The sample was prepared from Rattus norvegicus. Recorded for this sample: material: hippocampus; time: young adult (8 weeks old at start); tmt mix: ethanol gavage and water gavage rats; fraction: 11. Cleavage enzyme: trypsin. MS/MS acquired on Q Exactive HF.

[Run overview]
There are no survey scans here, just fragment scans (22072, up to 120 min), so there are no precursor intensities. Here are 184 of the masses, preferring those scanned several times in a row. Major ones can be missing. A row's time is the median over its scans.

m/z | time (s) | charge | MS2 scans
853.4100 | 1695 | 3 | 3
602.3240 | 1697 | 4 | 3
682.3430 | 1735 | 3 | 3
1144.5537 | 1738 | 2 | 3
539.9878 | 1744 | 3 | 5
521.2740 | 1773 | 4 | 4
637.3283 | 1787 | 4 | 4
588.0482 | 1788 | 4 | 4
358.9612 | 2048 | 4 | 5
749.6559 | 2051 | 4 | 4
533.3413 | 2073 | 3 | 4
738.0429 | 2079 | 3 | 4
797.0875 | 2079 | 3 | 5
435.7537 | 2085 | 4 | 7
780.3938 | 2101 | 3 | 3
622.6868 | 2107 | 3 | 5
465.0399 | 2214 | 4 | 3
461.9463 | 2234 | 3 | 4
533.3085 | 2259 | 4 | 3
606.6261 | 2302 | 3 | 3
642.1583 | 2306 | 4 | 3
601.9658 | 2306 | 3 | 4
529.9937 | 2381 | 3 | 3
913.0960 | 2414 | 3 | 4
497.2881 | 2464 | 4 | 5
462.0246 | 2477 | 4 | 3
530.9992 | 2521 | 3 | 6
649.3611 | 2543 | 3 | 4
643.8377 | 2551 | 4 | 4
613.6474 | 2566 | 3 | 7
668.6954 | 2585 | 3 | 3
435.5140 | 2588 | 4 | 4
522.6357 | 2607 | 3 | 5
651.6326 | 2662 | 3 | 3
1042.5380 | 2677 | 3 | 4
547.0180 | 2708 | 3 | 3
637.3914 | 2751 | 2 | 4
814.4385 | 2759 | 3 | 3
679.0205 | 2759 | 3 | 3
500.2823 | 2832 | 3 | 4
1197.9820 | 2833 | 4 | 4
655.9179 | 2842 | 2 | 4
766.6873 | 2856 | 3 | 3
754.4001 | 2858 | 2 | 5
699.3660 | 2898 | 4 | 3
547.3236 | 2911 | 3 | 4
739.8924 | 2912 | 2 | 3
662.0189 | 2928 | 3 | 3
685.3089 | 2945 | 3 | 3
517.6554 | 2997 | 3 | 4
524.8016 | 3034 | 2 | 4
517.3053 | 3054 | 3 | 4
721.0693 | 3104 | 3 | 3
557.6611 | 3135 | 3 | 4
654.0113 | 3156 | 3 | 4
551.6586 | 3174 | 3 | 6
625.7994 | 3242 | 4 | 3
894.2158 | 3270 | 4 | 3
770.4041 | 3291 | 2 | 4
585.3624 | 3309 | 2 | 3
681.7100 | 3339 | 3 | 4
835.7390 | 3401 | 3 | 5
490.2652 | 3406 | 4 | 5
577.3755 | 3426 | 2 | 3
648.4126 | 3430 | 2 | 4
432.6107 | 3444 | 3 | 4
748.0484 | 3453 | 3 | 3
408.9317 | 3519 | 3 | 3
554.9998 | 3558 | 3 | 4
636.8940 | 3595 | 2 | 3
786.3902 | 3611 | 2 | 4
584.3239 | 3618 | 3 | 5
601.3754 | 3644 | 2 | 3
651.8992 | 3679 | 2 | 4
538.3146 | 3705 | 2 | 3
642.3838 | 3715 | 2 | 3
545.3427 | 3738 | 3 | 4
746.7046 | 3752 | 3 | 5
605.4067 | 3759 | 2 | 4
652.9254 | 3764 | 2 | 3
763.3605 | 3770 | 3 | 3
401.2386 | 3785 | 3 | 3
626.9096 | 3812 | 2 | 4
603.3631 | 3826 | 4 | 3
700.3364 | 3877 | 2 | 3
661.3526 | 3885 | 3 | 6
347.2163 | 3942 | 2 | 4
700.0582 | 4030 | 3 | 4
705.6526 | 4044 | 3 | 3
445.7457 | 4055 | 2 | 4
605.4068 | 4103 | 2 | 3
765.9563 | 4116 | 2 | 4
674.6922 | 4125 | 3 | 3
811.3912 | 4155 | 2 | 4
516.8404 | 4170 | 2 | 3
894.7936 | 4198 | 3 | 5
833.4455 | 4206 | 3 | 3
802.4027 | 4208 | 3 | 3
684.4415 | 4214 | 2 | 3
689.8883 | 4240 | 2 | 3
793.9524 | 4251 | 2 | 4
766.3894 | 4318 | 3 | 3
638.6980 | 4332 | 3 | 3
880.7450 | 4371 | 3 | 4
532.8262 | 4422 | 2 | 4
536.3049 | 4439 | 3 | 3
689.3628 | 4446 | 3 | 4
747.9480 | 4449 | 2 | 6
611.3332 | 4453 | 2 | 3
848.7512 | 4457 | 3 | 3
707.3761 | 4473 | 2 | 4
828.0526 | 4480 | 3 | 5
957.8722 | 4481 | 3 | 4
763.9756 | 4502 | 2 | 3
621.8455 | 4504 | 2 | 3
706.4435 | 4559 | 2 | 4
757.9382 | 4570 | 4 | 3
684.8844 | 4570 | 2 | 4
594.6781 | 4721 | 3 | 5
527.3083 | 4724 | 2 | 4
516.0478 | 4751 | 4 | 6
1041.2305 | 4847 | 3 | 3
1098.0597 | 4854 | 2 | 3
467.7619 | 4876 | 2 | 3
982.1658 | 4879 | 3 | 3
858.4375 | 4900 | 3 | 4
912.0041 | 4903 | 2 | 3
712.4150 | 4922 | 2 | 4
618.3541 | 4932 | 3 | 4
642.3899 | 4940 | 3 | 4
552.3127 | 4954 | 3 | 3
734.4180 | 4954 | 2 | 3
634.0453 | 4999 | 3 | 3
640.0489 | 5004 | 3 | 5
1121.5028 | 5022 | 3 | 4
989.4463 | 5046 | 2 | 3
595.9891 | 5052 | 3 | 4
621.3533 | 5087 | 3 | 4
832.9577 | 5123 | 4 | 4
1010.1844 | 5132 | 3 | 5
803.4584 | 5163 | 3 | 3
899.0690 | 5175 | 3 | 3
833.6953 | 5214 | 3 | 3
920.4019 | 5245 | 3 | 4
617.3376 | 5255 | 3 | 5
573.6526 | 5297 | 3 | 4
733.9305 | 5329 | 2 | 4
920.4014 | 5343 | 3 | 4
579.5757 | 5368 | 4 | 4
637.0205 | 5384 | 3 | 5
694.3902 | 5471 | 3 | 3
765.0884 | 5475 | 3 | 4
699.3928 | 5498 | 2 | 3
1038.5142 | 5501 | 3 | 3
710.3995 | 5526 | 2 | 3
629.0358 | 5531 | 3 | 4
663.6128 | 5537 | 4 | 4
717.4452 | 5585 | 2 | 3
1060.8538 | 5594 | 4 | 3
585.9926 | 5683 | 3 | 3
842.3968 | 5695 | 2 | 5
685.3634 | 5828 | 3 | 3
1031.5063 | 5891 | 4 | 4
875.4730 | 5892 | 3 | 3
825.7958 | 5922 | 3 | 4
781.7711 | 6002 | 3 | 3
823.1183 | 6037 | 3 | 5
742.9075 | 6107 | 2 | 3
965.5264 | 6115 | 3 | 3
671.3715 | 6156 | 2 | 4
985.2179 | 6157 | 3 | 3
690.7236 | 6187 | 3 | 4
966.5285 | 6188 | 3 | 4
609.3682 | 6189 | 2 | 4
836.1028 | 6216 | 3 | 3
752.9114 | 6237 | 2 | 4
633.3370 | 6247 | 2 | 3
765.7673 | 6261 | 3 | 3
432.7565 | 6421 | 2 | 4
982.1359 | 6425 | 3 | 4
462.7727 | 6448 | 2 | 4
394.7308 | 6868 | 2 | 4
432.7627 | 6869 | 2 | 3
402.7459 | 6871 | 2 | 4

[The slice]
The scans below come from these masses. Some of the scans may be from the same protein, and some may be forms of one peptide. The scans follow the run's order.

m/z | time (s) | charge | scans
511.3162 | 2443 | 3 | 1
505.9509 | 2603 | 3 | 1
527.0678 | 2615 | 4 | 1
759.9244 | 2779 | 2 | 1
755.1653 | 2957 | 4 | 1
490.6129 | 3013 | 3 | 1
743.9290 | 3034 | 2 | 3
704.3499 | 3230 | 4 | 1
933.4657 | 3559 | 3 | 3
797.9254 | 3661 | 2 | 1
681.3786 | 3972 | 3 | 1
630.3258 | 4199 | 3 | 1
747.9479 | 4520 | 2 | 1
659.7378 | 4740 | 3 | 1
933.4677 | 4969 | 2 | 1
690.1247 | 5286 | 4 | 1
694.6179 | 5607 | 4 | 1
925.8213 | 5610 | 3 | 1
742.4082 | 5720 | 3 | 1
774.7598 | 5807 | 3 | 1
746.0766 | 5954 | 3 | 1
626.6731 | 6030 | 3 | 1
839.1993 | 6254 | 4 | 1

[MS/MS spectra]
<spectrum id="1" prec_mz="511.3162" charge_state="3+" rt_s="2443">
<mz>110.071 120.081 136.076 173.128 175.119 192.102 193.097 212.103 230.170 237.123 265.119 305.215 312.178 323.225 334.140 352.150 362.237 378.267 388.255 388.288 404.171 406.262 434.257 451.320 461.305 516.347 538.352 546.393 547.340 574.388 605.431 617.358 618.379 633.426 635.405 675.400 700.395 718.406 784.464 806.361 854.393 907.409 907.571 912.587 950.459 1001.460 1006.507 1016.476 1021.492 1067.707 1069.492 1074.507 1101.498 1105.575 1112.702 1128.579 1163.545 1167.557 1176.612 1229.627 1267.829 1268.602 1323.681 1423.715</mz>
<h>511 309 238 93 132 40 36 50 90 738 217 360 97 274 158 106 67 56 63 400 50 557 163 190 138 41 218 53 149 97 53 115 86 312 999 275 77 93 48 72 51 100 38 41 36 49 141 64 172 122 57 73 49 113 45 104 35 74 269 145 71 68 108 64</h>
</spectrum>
Best candidate: TYSLK(+304.21)PSK(+304.21) (confidence 99%)
Fragment assignments:
  451.320 y1
  538.352 y2
  635.405 y3
  1067.707 y4
  1267.829 y6
  265.119 b2
  352.150 b3
  618.379 y3-NH3
  334.140 b3-H2O
  237.123 a2
  633.426 internal-SLK(+304.21)
  136.076 immonium Y
  305.215 tag ion

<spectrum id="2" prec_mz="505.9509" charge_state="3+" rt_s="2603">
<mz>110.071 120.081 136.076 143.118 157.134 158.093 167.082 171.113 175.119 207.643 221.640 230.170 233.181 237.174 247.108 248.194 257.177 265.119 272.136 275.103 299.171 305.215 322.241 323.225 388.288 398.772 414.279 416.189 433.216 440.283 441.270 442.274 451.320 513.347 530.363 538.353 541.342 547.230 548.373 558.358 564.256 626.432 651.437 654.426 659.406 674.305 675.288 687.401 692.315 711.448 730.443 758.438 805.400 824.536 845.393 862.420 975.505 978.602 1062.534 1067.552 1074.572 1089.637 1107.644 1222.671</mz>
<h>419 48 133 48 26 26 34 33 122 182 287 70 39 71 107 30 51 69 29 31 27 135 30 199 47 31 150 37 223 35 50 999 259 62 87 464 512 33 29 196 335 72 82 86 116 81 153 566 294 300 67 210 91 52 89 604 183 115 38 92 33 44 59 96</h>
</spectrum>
Best candidate: (+304.21)-HVIGLQMGSNR (confidence 99%)
Fragment assignments:
  175.119 y1
  433.216 y4
  564.256 y5
  692.315 y6
  805.400 y7
  862.420 y8
  975.505 y9
  1074.572 y10
  442.274 b1
  221.640 b1^2
  541.342 b2
  654.426 b3
  711.448 b4
  824.536 b5
  158.093 y1-NH3
  272.136 y2-NH3
  416.189 y4-NH3
  547.230 y5-NH3
  674.305 y6-H2O
  675.288 y6-NH3
  845.393 y8-NH3
  414.279 a1
  513.347 a2
  626.432 a3
  143.118 internal-IG-CO
  171.113 internal-IG
  299.171 internal-GLQ
  110.071 immonium H
  305.215 tag ion

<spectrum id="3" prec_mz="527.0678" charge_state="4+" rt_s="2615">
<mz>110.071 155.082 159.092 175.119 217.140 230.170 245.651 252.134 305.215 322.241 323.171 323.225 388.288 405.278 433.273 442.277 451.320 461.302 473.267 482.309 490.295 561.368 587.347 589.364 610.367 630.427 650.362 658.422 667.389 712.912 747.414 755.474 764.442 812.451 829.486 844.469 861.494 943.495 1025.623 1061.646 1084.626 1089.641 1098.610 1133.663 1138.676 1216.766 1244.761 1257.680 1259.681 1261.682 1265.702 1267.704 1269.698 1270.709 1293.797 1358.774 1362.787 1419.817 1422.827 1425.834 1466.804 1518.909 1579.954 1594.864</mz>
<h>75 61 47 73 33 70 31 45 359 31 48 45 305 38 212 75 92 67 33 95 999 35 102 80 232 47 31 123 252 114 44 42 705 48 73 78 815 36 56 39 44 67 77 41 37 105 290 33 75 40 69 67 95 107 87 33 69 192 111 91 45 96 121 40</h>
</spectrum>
Best candidate: (+304.21)-QGPPQK(+304.21)PPGPAGPIR (confidence 99%)
Fragment assignments:
  175.119 y1
  442.277 y4
  610.367 y6
  667.389 y7
  764.442 y8
  861.494 y9
  1293.797 y10
  1518.909 y12
  433.273 b1
  490.295 b2
  587.347 b3
  1244.761 b6
  650.362 y7-NH3
  747.414 y8-NH3
  844.469 y9-NH3
  473.267 b2-NH3
  405.278 a1
  1216.766 a6
  155.082 internal-GP
  252.134 internal-GPP
  323.171 internal-PPQ
  561.368 internal-QK(+304.21)
  658.422 internal-PQK(+304.21)
  755.474 internal-PPQK(+304.21)
  305.215 tag ion

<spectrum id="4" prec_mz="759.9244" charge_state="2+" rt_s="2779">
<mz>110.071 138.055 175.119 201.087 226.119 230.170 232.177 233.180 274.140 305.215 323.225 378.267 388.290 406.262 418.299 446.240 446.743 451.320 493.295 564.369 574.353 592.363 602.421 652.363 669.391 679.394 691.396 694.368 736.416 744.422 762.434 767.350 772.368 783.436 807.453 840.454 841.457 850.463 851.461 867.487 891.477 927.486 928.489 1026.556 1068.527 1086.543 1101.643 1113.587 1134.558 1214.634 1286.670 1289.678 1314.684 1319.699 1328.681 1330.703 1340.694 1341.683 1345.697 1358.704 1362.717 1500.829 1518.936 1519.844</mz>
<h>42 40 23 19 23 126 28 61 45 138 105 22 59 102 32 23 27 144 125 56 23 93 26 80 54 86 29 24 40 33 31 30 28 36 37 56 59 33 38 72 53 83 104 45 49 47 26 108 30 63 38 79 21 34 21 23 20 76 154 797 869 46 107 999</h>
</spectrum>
Best candidate: (+304.21)-TSVSGNW(+31.99)K(+304.21) (confidence 90%)
Fragment assignments:
  451.320 y1
  669.391 y2
  783.436 y3
  840.454 y4
  927.486 y5
  1026.556 y6
  1113.587 y7
  406.262 b1
  493.295 b2
  592.363 b3
  679.394 b4
  736.416 b5
  850.463 b6
  1068.527 b7
  652.363 y2-NH3
  574.353 b3-H2O
  378.267 a1
  564.369 a3
  274.140 internal-SVS
  305.215 tag ion
  841.457 y4 13C

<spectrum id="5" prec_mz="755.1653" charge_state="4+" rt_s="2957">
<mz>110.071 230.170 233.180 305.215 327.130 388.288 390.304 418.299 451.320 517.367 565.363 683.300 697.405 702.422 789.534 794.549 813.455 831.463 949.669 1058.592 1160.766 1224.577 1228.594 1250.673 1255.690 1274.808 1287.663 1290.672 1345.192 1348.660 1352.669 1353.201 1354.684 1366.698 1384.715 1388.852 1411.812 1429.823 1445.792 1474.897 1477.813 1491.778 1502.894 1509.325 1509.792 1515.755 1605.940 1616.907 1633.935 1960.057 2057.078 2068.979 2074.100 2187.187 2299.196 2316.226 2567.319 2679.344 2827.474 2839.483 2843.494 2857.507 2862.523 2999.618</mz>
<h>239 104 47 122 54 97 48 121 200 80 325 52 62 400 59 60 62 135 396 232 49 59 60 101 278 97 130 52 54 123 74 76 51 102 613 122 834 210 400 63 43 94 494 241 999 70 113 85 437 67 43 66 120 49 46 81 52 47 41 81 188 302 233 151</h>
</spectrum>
Best candidate: (+304.21)-IVK(+304.21)PNNNNMPGGDGGLEHNK(+304.21) (confidence 99%)
Fragment assignments:
  451.320 y1
  565.363 y2
  702.422 y3
  831.463 y4
  1058.592 y7
  1287.663 y10
  1384.715 y11
  1515.755 y12
  2068.979 y17
  418.299 b1
  517.367 b2
  949.669 b3
  1160.766 b5
  1274.808 b6
  1388.852 b7
  1502.894 b8
  1633.935 b9
  1960.057 b13
  2074.100 b15
  2187.187 b16
  2316.226 b17
  2567.319 b19
  813.455 y4-H2O
  1366.698 y11-H2O
  1616.907 b9-NH3
  2057.078 b15-NH3
  2299.196 b17-NH3
  390.304 a1
  1474.897 a8
  1605.940 a9
  1509.325 p^2
  327.130 internal-PGGD
  110.071 immonium H
  305.215 tag ion

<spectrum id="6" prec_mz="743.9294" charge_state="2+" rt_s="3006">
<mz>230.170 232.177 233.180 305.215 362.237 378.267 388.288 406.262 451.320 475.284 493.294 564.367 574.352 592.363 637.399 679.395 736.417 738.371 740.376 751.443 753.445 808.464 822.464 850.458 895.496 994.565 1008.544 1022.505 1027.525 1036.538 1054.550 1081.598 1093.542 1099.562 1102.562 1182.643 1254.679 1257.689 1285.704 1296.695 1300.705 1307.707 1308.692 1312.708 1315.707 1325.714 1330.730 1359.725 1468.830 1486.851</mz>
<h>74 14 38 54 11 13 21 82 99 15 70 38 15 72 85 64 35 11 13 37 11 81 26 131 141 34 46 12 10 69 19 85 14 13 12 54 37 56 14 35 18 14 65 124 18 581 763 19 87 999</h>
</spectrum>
Against scan 4, this peptide measures about 31.99 Da lighter. Recurring here: that scan's b1, b2, b3, b4, b5, b6 and y1. Moved by the same mass: scan 4's b7 to 1036.538, y2 to 637.399, y3 to 751.443, y4 to 808.464, y5 to 895.496.
Best candidate: (+304.21)-TSVSGNWK(+304.21) (confidence 99%)
Fragment assignments:
  451.320 y1
  637.399 y2
  751.443 y3
  808.464 y4
  895.496 y5
  994.565 y6
  1081.598 y7
  406.262 b1
  493.294 b2
  592.363 b3
  679.395 b4
  736.417 b5
  850.458 b6
  1036.538 b7
  475.284 b2-H2O
  574.352 b3-H2O
  378.267 a1
  564.367 a3
  822.464 a6
  1008.544 a7
  1486.851 p
  305.215 tag ion

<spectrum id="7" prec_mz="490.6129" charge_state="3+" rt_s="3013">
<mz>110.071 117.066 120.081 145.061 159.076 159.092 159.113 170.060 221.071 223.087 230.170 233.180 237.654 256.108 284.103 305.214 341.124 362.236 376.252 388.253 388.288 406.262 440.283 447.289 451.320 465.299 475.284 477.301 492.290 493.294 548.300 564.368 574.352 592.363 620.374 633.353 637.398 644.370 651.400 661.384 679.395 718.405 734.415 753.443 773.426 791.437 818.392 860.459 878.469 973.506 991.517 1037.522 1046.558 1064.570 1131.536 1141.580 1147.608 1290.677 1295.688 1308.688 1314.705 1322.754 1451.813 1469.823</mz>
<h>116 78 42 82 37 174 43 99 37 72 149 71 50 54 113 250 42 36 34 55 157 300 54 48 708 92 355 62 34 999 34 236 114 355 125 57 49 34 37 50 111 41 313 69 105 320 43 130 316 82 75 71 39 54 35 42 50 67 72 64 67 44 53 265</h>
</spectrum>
Against scan 6, the neutral mass is about 17.03 Da lighter. Recurring here: that scan's b1, b2, b3, b4, y1 and y2. Moved by the same mass: scan 6's y3 to 734.415, y4 to 791.437, y5 to 878.469, y7 to 1064.570.
Best candidate: (+304.21)-TSVSGN(-17.03)WK(+304.21) (confidence 75%)
Fragment assignments:
  451.320 y1
  637.398 y2
  734.415 y3
  791.437 y4
  878.469 y5
  1064.570 y7
  406.262 b1
  493.294 b2
  592.363 b3
  679.395 b4
  620.374 y2-NH3
  773.426 y4-H2O
  860.459 y5-H2O
  1046.558 y7-H2O
  475.284 b2-H2O
  574.352 b3-H2O
  661.384 b4-H2O
  718.405 b5-H2O
  465.299 a2
  564.368 a3
  651.400 a4
  1469.823 p
  117.066 internal-SG-CO
  145.061 internal-SG
  256.108 internal-N(-17.03)W-CO
  284.103 internal-N(-17.03)W
  341.124 internal-GN(-17.03)W
  159.092 immonium W
  305.214 tag ion

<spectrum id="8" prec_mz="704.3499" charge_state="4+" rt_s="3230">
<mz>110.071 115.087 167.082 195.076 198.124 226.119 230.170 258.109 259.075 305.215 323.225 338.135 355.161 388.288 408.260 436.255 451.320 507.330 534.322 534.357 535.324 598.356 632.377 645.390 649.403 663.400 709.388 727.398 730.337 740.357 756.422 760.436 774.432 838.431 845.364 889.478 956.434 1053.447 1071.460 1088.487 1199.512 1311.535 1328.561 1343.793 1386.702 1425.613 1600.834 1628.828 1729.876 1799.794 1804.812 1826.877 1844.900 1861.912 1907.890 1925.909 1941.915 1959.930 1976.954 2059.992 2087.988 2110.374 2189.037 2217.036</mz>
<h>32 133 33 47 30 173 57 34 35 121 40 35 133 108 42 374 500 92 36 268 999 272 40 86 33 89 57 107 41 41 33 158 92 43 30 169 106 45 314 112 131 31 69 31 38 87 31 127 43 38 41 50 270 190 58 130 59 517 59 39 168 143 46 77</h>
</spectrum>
Best candidate: (+304.21)-MVPQEPEDRLETDDQEM(+15.99)K(+304.21) (confidence 99%)
Fragment assignments:
  451.320 y1
  598.356 y2
  727.398 y3
  1925.909 y13
  436.255 b1
  535.324 b2
  632.377 b3
  760.436 b4
  889.478 b5
  1386.702 b9
  1628.828 b11
  1729.876 b12
  1844.900 b13
  1959.930 b14
  2087.988 b15
  2217.036 b16
  534.357 y2-CH4SO
  663.400 y3-CH4SO
  709.388 y3-H2O
  838.431 y4-NH3
  1861.912 y13-CH4SO
  1907.890 y13-H2O
  1826.877 b13-H2O
  1941.915 b14-H2O
  408.260 a1
  507.330 a2
  1600.834 a11
  2059.992 a15
  2189.037 a16
  198.124 internal-PQ-CO
  226.119 internal-PQ
  258.109 internal-QE
  355.161 internal-PQE
  740.357 internal-PEDRLE
  305.215 tag ion

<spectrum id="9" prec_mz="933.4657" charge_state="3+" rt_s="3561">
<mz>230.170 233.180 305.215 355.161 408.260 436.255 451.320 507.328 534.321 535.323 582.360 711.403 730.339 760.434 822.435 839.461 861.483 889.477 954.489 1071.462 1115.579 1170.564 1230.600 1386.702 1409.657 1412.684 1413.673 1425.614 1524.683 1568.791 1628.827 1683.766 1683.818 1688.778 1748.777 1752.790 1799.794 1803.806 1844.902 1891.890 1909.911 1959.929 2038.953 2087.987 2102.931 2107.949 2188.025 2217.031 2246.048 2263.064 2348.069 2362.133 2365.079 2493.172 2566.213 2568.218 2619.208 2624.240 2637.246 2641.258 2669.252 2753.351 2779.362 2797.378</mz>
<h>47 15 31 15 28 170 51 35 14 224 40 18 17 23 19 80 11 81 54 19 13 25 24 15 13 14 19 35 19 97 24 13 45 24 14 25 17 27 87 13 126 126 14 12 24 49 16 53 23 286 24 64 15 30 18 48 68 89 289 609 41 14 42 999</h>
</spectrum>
Compared with scan 8, this peptide measures about 16.00 Da lighter. Shared peaks include scan 8's b5, b9, b11, b13, b14, b15, b16 and y1. Shifted by that mass: that scan's y2 to 582.360, y3 to 711.403, y13 to 1909.911.
Best candidate: (+304.21)-MVPQEPEDRLETDDQEMK(+304.21) (confidence 99%)
Fragment assignments:
  451.320 y1
  582.360 y2
  711.403 y3
  839.461 y4
  954.489 y5
  1170.564 y7
  1412.684 y9
  1568.791 y10
  1683.818 y11
  1909.911 y13
  2038.953 y14
  436.255 b1
  535.323 b2
  760.434 b4
  889.477 b5
  1115.579 b7
  1230.600 b8
  1386.702 b9
  1628.827 b11
  1844.902 b13
  1959.929 b14
  2087.987 b15
  2217.031 b16
  2348.069 b17
  822.435 y4-NH3
  1891.890 y13-H2O
  2246.048 y16-H2O
  408.260 a1
  507.328 a2
  861.483 a5
  355.161 internal-PQE
  305.215 tag ion

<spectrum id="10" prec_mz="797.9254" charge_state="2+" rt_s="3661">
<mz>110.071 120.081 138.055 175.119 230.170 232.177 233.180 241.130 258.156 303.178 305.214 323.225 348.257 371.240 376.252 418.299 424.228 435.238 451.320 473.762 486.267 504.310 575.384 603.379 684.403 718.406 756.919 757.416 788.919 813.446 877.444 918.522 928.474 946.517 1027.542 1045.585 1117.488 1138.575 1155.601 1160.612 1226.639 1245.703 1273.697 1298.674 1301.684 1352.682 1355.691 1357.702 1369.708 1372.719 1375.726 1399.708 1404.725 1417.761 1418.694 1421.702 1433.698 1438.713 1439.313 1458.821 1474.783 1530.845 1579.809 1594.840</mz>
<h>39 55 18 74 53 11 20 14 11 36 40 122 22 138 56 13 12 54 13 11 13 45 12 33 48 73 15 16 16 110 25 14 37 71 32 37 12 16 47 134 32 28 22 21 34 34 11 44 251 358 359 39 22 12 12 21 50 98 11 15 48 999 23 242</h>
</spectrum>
Best candidate: (+304.21)-AQVDEVVDIM(+15.99)R (confidence 99%)
Fragment assignments:
  175.119 y1
  435.238 y3
  877.444 y7
  376.252 b1
  504.310 b2
  603.379 b3
  718.406 b4
  946.517 b6
  1045.585 b7
  1160.612 b8
  1273.697 b9
  258.156 y2-CH4SO
  371.240 y3-CH4SO
  486.267 y4-CH4SO
  684.403 y6-CH4SO
  813.446 y7-CH4SO
  928.474 y8-CH4SO
  1027.542 y9-CH4SO
  1155.601 y10-CH4SO
  348.257 a1
  575.384 a3
  918.522 a6
  1245.703 a9
  788.919 p-H2O^2
  1594.840 p
  305.214 tag ion

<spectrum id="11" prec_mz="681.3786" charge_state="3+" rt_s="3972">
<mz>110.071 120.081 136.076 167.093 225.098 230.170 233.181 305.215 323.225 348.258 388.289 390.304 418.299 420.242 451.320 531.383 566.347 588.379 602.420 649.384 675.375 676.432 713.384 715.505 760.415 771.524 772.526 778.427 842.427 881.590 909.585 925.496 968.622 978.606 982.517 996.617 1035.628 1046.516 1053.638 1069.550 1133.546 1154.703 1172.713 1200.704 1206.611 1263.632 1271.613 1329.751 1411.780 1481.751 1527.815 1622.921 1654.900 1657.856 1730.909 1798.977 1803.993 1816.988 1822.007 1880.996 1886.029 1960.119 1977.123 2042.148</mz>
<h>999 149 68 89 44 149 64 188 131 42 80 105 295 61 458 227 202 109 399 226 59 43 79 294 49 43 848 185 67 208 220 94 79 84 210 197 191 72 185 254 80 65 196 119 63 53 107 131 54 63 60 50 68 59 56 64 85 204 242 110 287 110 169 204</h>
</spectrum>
Best candidate: (+304.21)-IIALGHSGFEM(+15.99)DK(+304.21) (confidence 99%)
Fragment assignments:
  451.320 y1
  566.347 y2
  713.384 y3
  842.427 y4
  1046.516 y6
  1133.546 y7
  418.299 b1
  531.383 b2
  602.420 b3
  715.505 b4
  772.526 b5
  909.585 b6
  996.617 b7
  1053.638 b8
  1200.704 b9
  1329.751 b10
  649.384 y3-CH4SO
  778.427 y4-CH4SO
  925.496 y5-CH4SO
  982.517 y6-CH4SO
  1069.550 y7-CH4SO
  1206.611 y8-CH4SO
  1263.632 y9-CH4SO
  978.606 b7-H2O
  1035.628 b8-H2O
  1527.815 b12-CH4SO
  390.304 a1
  881.590 a6
  968.622 a7
  1172.713 a9
  675.375 p-H2O^3
  225.098 internal-HS
  110.071 immonium H
  120.081 immonium F
  305.215 tag ion

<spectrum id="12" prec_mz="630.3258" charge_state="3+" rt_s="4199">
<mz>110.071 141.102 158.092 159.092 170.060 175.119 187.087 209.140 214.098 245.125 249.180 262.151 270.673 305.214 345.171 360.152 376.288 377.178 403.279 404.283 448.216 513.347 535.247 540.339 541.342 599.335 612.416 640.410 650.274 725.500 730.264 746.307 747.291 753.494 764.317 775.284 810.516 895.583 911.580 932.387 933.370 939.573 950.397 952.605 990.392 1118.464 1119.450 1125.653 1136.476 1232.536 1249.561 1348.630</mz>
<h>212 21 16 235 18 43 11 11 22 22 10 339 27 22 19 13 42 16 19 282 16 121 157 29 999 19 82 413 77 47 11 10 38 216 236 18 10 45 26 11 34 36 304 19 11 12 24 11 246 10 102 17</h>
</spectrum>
Best candidate: (+304.21)-VHVLWWNDSADSR (confidence 99%)
Fragment assignments:
  175.119 y1
  262.151 y2
  377.178 y3
  448.216 y4
  535.247 y5
  650.274 y6
  764.317 y7
  950.397 y8
  1136.476 y9
  1249.561 y10
  1348.630 y11
  404.283 b1
  541.342 b2
  640.410 b3
  753.494 b4
  939.573 b5
  1125.653 b6
  158.092 y1-NH3
  245.125 y2-NH3
  360.152 y3-NH3
  746.307 y7-H2O
  747.291 y7-NH3
  932.387 y8-H2O
  933.370 y8-NH3
  1118.464 y9-H2O
  1119.450 y9-NH3
  1232.536 y10-NH3
  376.288 a1
  513.347 a2
  612.416 a3
  725.500 a4
  911.580 a5
  110.071 immonium H
  159.092 immonium W
  305.214 tag ion

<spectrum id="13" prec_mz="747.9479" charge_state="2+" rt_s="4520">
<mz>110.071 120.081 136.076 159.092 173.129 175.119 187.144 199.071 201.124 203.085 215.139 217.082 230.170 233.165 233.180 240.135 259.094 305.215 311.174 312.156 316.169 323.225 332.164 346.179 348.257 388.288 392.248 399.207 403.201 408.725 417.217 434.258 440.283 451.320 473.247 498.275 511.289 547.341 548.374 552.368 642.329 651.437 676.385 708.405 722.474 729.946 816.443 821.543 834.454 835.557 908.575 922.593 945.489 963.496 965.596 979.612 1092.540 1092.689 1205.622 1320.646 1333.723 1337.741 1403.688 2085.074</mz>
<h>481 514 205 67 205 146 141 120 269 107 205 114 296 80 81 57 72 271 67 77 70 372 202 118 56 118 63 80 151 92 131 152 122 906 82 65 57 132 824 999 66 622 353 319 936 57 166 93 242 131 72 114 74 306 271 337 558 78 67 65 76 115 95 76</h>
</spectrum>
Best candidate: TVMALGSLAVTK(+304.21) (confidence 99%)
Fragment assignments:
  451.320 y1
  552.368 y2
  651.437 y3
  722.474 y4
  835.557 y5
  922.593 y6
  979.612 y7
  1092.689 y8
  201.124 b2
  332.164 b3
  403.201 b4
  498.275 b5-H2O
  642.329 b7-H2O
  173.129 a2
  316.169 internal-MAL
  305.215 tag ion

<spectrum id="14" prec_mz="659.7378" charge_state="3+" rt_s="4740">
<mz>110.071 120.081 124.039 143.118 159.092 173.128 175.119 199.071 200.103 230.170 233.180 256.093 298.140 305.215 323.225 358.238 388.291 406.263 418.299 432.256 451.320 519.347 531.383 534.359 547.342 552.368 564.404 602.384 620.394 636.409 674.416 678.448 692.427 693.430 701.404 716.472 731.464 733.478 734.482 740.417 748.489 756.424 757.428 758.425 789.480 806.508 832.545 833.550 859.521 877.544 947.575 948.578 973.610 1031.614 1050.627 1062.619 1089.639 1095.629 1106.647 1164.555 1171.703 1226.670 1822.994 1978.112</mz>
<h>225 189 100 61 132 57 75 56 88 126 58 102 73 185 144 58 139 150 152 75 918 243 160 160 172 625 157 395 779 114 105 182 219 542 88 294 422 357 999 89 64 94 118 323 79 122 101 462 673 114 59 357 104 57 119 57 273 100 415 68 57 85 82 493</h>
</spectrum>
Best candidate: (+304.21)-LLEAQLQAQNLK(+304.21) (confidence 99%)
Fragment assignments:
  451.320 y1
  564.404 y2
  678.448 y3
  806.508 y4
  877.544 y5
  418.299 b1
  531.383 b2
  731.464 b4
  859.521 b5
  1171.703 b8
  789.480 y4-NH3
  305.215 tag ion
Probable co-eluting peptide: (+304.21)-TLTIVDTGIGM(+15.99)TK(+304.21), 3+, precursor 658.72. Ions: b2 519.347, y2 552.368, b3 620.394, b4 733.478, y4 756.424, b5 832.545, b6 947.575

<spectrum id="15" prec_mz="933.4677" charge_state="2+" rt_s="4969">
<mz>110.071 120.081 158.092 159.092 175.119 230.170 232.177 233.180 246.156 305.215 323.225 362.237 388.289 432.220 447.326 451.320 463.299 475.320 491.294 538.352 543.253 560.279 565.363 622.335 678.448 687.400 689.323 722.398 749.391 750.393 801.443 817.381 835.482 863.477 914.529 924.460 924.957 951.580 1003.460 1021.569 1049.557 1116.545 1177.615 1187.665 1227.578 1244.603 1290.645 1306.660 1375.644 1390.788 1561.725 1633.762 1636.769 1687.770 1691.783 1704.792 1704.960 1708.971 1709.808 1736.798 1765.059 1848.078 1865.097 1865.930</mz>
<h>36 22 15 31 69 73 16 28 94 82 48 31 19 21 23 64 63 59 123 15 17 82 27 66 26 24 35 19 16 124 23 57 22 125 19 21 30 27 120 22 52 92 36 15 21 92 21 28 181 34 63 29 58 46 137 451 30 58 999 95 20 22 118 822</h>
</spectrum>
Best candidate: (+304.21)-WMQLWQEQGEAR (confidence 99%)
Fragment assignments:
  175.119 y1
  246.156 y2
  432.220 y4
  560.279 y5
  689.323 y6
  817.381 y7
  1003.460 y8
  1116.545 y9
  1244.603 y10
  1375.644 y11
  491.294 b1
  622.335 b2
  750.393 b3
  863.477 b4
  1049.557 b5
  1177.615 b6
  1306.660 b7
  158.092 y1-NH3
  543.253 y5-NH3
  1227.578 y10-NH3
  463.299 a1
  722.398 a3
  835.482 a4
  924.460 p-H2O^2
  924.957 p-NH3^2
  1865.930 p
  159.092 immonium W
  305.215 tag ion

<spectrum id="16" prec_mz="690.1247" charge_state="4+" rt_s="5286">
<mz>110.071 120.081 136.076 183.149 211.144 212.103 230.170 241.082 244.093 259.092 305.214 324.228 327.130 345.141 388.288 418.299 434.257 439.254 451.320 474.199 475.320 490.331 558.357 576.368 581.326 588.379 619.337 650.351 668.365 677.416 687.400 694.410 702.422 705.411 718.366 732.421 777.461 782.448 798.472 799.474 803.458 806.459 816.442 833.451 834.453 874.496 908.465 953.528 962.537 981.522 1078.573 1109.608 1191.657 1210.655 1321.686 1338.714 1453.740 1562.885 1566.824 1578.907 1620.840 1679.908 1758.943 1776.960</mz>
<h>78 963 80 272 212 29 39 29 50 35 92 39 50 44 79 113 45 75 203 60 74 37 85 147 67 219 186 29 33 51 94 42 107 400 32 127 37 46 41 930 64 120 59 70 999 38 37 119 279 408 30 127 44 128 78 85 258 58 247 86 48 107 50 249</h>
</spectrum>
Best candidate: (+304.21)-LGTEEFPLIDQTFYPNHK(+304.21) (confidence 99%)
Fragment assignments:
  451.320 y1
  588.379 y2
  702.422 y3
  799.474 y4
  962.537 y5
  1109.608 y6
  1210.655 y7
  1338.714 y8
  1453.740 y9
  1566.824 y10
  1679.908 y11
  1776.960 y12
  418.299 b1
  475.320 b2
  576.368 b3
  705.411 b4
  834.453 b5
  981.522 b6
  1078.573 b7
  1191.657 b8
  782.448 y4-NH3
  1321.686 y8-NH3
  718.366 y9-H2O^2
  1758.943 y12-H2O
  558.357 b3-H2O
  687.400 b4-H2O
  816.442 b5-H2O
  677.416 a4
  806.459 a5
  953.528 a6
  183.149 internal-PL-CO
  211.144 internal-PL
  212.103 internal-PN
  241.082 internal-EE-H2O
  244.093 internal-DQ
  259.092 internal-EE
  324.228 internal-PLI
  327.130 internal-DQT-H2O
  345.141 internal-DQT
  439.254 internal-PLID
  668.365 internal-PLIDQT
  110.071 immonium H
  120.081 immonium F
  136.076 immonium Y
  305.214 tag ion

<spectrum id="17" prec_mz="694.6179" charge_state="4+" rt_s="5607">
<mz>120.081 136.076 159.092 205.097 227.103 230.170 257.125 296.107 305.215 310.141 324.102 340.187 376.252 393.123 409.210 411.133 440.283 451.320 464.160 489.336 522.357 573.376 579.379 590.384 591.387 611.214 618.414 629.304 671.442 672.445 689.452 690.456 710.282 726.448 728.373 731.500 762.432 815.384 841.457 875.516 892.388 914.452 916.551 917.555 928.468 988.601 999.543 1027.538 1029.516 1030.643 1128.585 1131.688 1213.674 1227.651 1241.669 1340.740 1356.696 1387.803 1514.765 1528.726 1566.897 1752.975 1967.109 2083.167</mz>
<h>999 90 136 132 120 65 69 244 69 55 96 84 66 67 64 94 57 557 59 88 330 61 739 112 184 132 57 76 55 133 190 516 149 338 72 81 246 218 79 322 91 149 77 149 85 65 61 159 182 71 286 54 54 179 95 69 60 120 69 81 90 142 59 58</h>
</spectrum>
Best candidate: C(+57.02)YSAEVVTLWYRPPDVLFGAK(+304.21) (confidence 99%)
Fragment assignments:
  451.320 y1
  522.357 y2
  579.379 y3
  726.448 y4
  1566.897 y11
  1752.975 y12
  1967.109 y14
  324.102 b2
  411.133 b3
  611.214 b5
  710.282 b6
  1528.726 b12
  393.123 b3-H2O
  464.160 b4-H2O
  892.388 b8-H2O
  296.107 a2
  205.097 internal-FG
  310.141 internal-PPD
  409.210 internal-PPDV
  120.081 immonium F
  136.076 immonium Y
  159.092 immonium W
  305.215 tag ion

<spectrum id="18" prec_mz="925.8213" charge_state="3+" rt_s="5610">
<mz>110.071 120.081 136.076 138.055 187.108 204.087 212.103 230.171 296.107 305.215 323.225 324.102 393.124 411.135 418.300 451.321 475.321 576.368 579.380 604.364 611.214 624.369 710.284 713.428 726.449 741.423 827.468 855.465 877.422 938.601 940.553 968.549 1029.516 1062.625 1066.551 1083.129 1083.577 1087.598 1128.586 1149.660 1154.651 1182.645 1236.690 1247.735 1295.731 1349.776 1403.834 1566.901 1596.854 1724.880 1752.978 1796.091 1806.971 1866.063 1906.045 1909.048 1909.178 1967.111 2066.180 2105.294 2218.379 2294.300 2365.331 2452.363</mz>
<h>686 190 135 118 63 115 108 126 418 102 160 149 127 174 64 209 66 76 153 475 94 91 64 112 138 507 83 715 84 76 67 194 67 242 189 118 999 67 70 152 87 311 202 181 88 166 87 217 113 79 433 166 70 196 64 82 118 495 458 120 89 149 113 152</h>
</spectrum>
The same neutral mass as scan 17, in a different charge state and at about the same time. Recurring here: that scan's b5, b6, y1, y3, y4, y11, y12 and y14.
Best candidate: C(+57.02)YSAEVVTLWYRPPDVLFGAK(+304.21) (confidence 99%)
Fragment assignments:
  451.321 y1
  579.380 y3
  726.449 y4
  938.601 y6
  1247.735 y9
  624.369 y9^2
  1403.834 y10
  1566.901 y11
  1752.978 y12
  1866.063 y13
  1967.111 y14
  2066.180 y15
  1083.129 y16^2
  2294.300 y17
  2365.331 y18
  2452.363 y19
  324.102 b2
  411.135 b3
  611.214 b5
  710.284 b6
  393.124 b3-H2O
  296.107 a2
  120.081 immonium F
  136.076 immonium Y
  305.215 tag ion

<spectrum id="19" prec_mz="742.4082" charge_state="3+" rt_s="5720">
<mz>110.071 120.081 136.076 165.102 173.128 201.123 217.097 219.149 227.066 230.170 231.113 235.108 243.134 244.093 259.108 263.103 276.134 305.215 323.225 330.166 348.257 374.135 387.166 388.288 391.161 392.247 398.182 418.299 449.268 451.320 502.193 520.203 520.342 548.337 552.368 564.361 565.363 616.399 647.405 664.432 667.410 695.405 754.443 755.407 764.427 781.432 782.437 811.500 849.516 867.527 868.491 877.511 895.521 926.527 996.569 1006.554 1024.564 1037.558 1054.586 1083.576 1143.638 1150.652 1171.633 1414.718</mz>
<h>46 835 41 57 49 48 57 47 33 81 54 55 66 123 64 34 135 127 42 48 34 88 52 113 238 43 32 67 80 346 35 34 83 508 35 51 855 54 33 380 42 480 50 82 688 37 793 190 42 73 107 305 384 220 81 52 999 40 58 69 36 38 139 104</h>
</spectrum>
Best candidate: (+304.21)-SGVFSLEFQDFVNK(+304.21) (confidence 99%)
Fragment assignments:
  451.320 y1
  565.363 y2
  664.432 y3
  811.500 y4
  926.527 y5
  1054.586 y6
  392.247 b1
  449.268 b2
  548.337 b3
  695.405 b4
  782.437 b5
  895.521 b6
  1024.564 b7
  1171.633 b8
  1414.718 b10
  647.405 y3-NH3
  1037.558 y6-NH3
  764.427 b5-H2O
  877.511 b6-H2O
  1006.554 b7-H2O
  520.342 a3
  667.410 a4
  754.443 a5
  867.527 a6
  996.569 a7
  1143.638 a8
  173.128 internal-SL-CO
  201.123 internal-SL
  217.097 internal-FS-H2O
  235.108 internal-FS
  243.134 internal-LE
  244.093 internal-QD
  263.103 internal-DF
  276.134 internal-FQ
  330.166 internal-SLE
  391.161 internal-FQD
  520.203 internal-EFQD
  120.081 immonium F
  305.215 tag ion

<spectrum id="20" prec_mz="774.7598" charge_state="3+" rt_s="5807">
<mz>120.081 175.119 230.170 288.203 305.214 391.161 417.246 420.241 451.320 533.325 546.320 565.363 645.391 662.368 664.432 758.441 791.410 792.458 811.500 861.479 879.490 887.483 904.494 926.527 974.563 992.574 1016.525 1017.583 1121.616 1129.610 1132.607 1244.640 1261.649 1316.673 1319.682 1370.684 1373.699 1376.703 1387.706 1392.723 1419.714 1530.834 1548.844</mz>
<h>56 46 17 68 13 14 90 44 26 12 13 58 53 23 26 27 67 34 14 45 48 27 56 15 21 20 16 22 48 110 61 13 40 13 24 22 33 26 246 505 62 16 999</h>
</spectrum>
Against scan 19, this peptide measures about 97.05 Da heavier. The peaks in common include that scan's y1, y2, y3, y4 and y5. Moved by the same mass: scan 19's b2 to 546.320 (b3 here), b3 to 645.391 (b4 here), b4 to 792.458 (b5 here), b5 to 879.490 (b6 here), b6 to 992.574 (b7 here).
Best candidate: (+304.21)-PSGVFSLEFQDFVNK(+304.21) (confidence 99%)
Fragment assignments:
  451.320 y1
  565.363 y2
  664.432 y3
  811.500 y4
  926.527 y5
  546.320 b3
  645.391 b4
  792.458 b5
  879.490 b6
  992.574 b7
  1121.616 b8
  861.479 b6-H2O
  974.563 b7-H2O
  120.081 immonium F
  305.214 tag ion

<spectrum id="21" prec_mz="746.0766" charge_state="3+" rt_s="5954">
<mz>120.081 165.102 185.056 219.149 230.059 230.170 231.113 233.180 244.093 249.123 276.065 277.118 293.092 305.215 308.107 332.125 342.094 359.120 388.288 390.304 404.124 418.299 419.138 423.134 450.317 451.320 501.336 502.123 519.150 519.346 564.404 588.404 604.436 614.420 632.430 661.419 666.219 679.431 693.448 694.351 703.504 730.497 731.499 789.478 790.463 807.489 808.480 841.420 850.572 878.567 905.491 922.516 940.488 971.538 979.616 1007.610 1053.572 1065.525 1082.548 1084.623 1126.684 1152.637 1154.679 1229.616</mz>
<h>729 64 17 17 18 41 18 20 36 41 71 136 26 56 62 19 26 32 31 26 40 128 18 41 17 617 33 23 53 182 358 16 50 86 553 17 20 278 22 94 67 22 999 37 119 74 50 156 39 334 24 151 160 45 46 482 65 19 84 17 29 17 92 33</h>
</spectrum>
Best candidate: (+304.21)-LTLVFEFC(+57.02)DQDLK(+304.21) (confidence 99%)
Fragment assignments:
  451.320 y1
  564.404 y2
  679.431 y3
  807.489 y4
  922.516 y5
  1082.548 y6
  1229.616 y7
  418.299 b1
  519.346 b2
  632.430 b3
  731.499 b4
  878.567 b5
  1007.610 b6
  1154.679 b7
  661.419 y3-H2O
  789.478 y4-H2O
  790.463 y4-NH3
  905.491 y5-NH3
  1065.525 y6-NH3
  501.336 b2-H2O
  614.420 b3-H2O
  390.304 a1
  604.436 a3
  703.504 a4
  850.572 a5
  979.616 a6
  1126.684 a7
  244.093 internal-DQ
  249.123 internal-FE-CO
  276.065 internal-C(+57.02)D
  277.118 internal-FE
  308.107 internal-FC(+57.02)
  359.120 internal-DQD
  404.124 internal-C(+57.02)DQ
  423.134 internal-FC(+57.02)D
  519.150 internal-C(+57.02)DQD
  120.081 immonium F
  305.215 tag ion

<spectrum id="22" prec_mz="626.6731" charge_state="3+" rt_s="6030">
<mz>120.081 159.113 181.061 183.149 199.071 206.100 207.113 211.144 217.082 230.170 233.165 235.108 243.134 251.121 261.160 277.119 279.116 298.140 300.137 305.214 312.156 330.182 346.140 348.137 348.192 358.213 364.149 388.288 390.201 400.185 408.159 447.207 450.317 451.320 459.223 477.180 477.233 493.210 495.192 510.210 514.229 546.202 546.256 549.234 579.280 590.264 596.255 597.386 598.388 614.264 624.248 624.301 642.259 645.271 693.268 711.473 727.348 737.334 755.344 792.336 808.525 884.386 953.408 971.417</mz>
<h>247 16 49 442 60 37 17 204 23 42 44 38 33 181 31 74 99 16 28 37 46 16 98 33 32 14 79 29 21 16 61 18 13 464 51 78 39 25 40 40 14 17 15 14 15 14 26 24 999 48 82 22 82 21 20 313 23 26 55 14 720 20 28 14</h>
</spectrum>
Best candidate: MFESFIESVPLFK(+304.21) (confidence 99%)
Fragment assignments:
  451.320 y1
  598.388 y2
  711.473 y3
  808.525 y4
  279.116 b2
  408.159 b3
  495.192 b4
  642.259 b5
  755.344 b6
  884.386 b7
  971.417 b8
  477.180 b4-H2O
  624.248 b5-H2O
  737.334 b6-H2O
  953.408 b8-H2O
  251.121 a2
  614.264 a5
  727.348 a6
  183.149 internal-PL-CO
  199.071 internal-ES-H2O
  207.113 internal-SF-CO
  211.144 internal-PL
  217.082 internal-ES
  233.165 internal-FI-CO
  235.108 internal-SF
  243.134 internal-IE
  261.160 internal-FI
  277.119 internal-FE
  330.182 internal-SFI-H2O
  346.140 internal-FES-H2O
  348.192 internal-SFI
  358.213 internal-PLF
  364.149 internal-FES
  390.201 internal-FIE
  477.233 internal-ESFI
  120.081 immonium F
  305.214 tag ion

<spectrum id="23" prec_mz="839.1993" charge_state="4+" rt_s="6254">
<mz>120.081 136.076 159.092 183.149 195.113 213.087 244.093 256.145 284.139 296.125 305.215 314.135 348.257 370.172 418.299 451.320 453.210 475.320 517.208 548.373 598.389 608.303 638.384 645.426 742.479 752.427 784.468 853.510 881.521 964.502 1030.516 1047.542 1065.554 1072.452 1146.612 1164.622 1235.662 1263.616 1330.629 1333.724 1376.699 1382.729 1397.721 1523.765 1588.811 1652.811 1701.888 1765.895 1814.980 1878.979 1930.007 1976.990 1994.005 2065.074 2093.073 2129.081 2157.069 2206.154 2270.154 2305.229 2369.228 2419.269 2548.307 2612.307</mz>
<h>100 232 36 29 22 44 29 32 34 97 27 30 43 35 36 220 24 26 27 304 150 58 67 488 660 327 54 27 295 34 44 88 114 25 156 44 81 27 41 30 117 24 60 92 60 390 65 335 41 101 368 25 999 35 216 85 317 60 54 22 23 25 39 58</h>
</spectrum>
Best candidate: (+304.21)-GMDSRPPM(+15.99)AIFELLDYIVNEPPPK(+304.21) (confidence 85%) or (+304.21)-GMDSRPP(+15.99)MAIFELLDYIVNEPPPK(+304.21) (confidence 5%) or (+304.21)-GMDSRP(+15.99)PMAIFELLDYIVNEPPPK(+304.21) (confidence 5%)
Same sequence; the site is what is uncertain.
Fragment assignments (top candidate):
  451.320 y1
  548.373 y2
  645.426 y3
  742.479 y4
  608.303 b3
  1263.616 b9
  1376.699 b10
  1523.765 b11
  1652.811 b12
  1765.895 b13
  1878.979 b14
  1994.005 b15
  2157.069 b16
  2270.154 b17
  2369.228 b18
  2612.307 b20
  853.510 y5-H2O
  1146.612 y17-NH3^2
  1588.811 b12-CH4SO
  1701.888 b13-CH4SO
  1814.980 b14-CH4SO
  1930.007 b15-CH4SO
  1976.990 b15-NH3
  2093.073 b16-CH4SO
  2206.154 b17-CH4SO
  2305.229 b18-CH4SO
  2419.269 b19-CH4SO
  2548.307 b20-CH4SO
  2129.081 a16
  195.113 internal-PP
  244.093 internal-NE
  120.081 immonium F
  136.076 immonium Y
  305.215 tag ion

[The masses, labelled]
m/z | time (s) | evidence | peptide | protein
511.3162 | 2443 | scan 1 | TYSLK(+304.21)PSK(+304.21) | Nipsnap3b
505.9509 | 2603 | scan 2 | (+304.21)-HVIGLQMGSNR | Tagln
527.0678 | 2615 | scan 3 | (+304.21)-QGPPQK(+304.21)PPGPAGPIR | Syn1
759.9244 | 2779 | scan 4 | (+304.21)-TSVSGNW(+31.99)K(+304.21) | Syn1
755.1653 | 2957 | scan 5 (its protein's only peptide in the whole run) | (+304.21)-IVK(+304.21)PNNNNMPGGDGGLEHNK(+304.21) | Chrm2 (rests on one peptide)
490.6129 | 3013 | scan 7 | (+304.21)-TSVSGN(-17.03)WK(+304.21) (uncertain) | Syn1, if the peptide is right
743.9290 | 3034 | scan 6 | (+304.21)-TSVSGNWK(+304.21) | Syn1
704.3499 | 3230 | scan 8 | (+304.21)-MVPQEPEDRLETDDQEM(+15.99)K(+304.21) | Camk4
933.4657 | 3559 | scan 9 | (+304.21)-MVPQEPEDRLETDDQEMK(+304.21) | Camk4
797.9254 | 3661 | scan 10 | (+304.21)-AQVDEVVDIM(+15.99)R | Vamp2
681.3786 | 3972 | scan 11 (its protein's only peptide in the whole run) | (+304.21)-IIALGHSGFEM(+15.99)DK(+304.21) | Nt5e (rests on one peptide)
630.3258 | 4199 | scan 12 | (+304.21)-VHVLWWNDSADSR | Nipsnap3b
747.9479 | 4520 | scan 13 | TVMALGSLAVTK(+304.21) | Tagln
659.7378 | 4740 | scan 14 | (+304.21)-LLEAQLQAQNLK(+304.21) | Myo5b
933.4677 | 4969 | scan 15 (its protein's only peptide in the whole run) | (+304.21)-WMQLWQEQGEAR | Ntrk3 (rests on one peptide)
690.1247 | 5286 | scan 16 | (+304.21)-LGTEEFPLIDQTFYPNHK(+304.21) | Syn1
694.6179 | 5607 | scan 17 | C(+57.02)YSAEVVTLWYRPPDVLFGAK(+304.21) | Cdk5
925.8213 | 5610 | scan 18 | C(+57.02)YSAEVVTLWYRPPDVLFGAK(+304.21) | Cdk5
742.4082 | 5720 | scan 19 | (+304.21)-SGVFSLEFQDFVNK(+304.21) | Map2k1
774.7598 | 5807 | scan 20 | (+304.21)-PSGVFSLEFQDFVNK(+304.21) | Map2k1
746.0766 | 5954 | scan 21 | (+304.21)-LTLVFEFC(+57.02)DQDLK(+304.21) | Cdk5
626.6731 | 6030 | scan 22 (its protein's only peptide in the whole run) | MFESFIESVPLFK(+304.21) | Prkar2a (rests on one peptide)
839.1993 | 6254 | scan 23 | (+304.21)-GMDSRPPM(+15.99)AIFELLDYIVNEPPPK(+304.21) (site uncertain) | Map2k1

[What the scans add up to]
- Scans 1 and 12: 2 peptides of Nipsnap homolog 3A (C. elegans) (Nipsnap3b, A0A8I6G695). These scans cover residues 70-77 and 223-235 of its 276 residues.
- Scans 2 and 13: 2 peptides of Transgelin (Tagln, P31232). These scans cover residues 129-140 and 173-183 of its 201 residues.
- Scans 3, 4, 6 and 16: 3 peptides of Synapsin-1 (Syn1, P09951). These scans cover residues 239-256, 329-336 and 586-600 of its 704 residues. Scan 7 may belong here too.
- Scans 17, 18 and 21: 2 peptides of Cyclin-dependent kinase 5 (Cdk5, Q03114). These scans cover residues 76-88 and 157-177 of its 292 residues.
- Scans 19, 20 and 23: 3 peptides of Dual specificity mitogen-activated protein kinase kinase 1 (Map2k1, Q01986). These scans cover residues 301-324 and 326-340 of its 393 residues.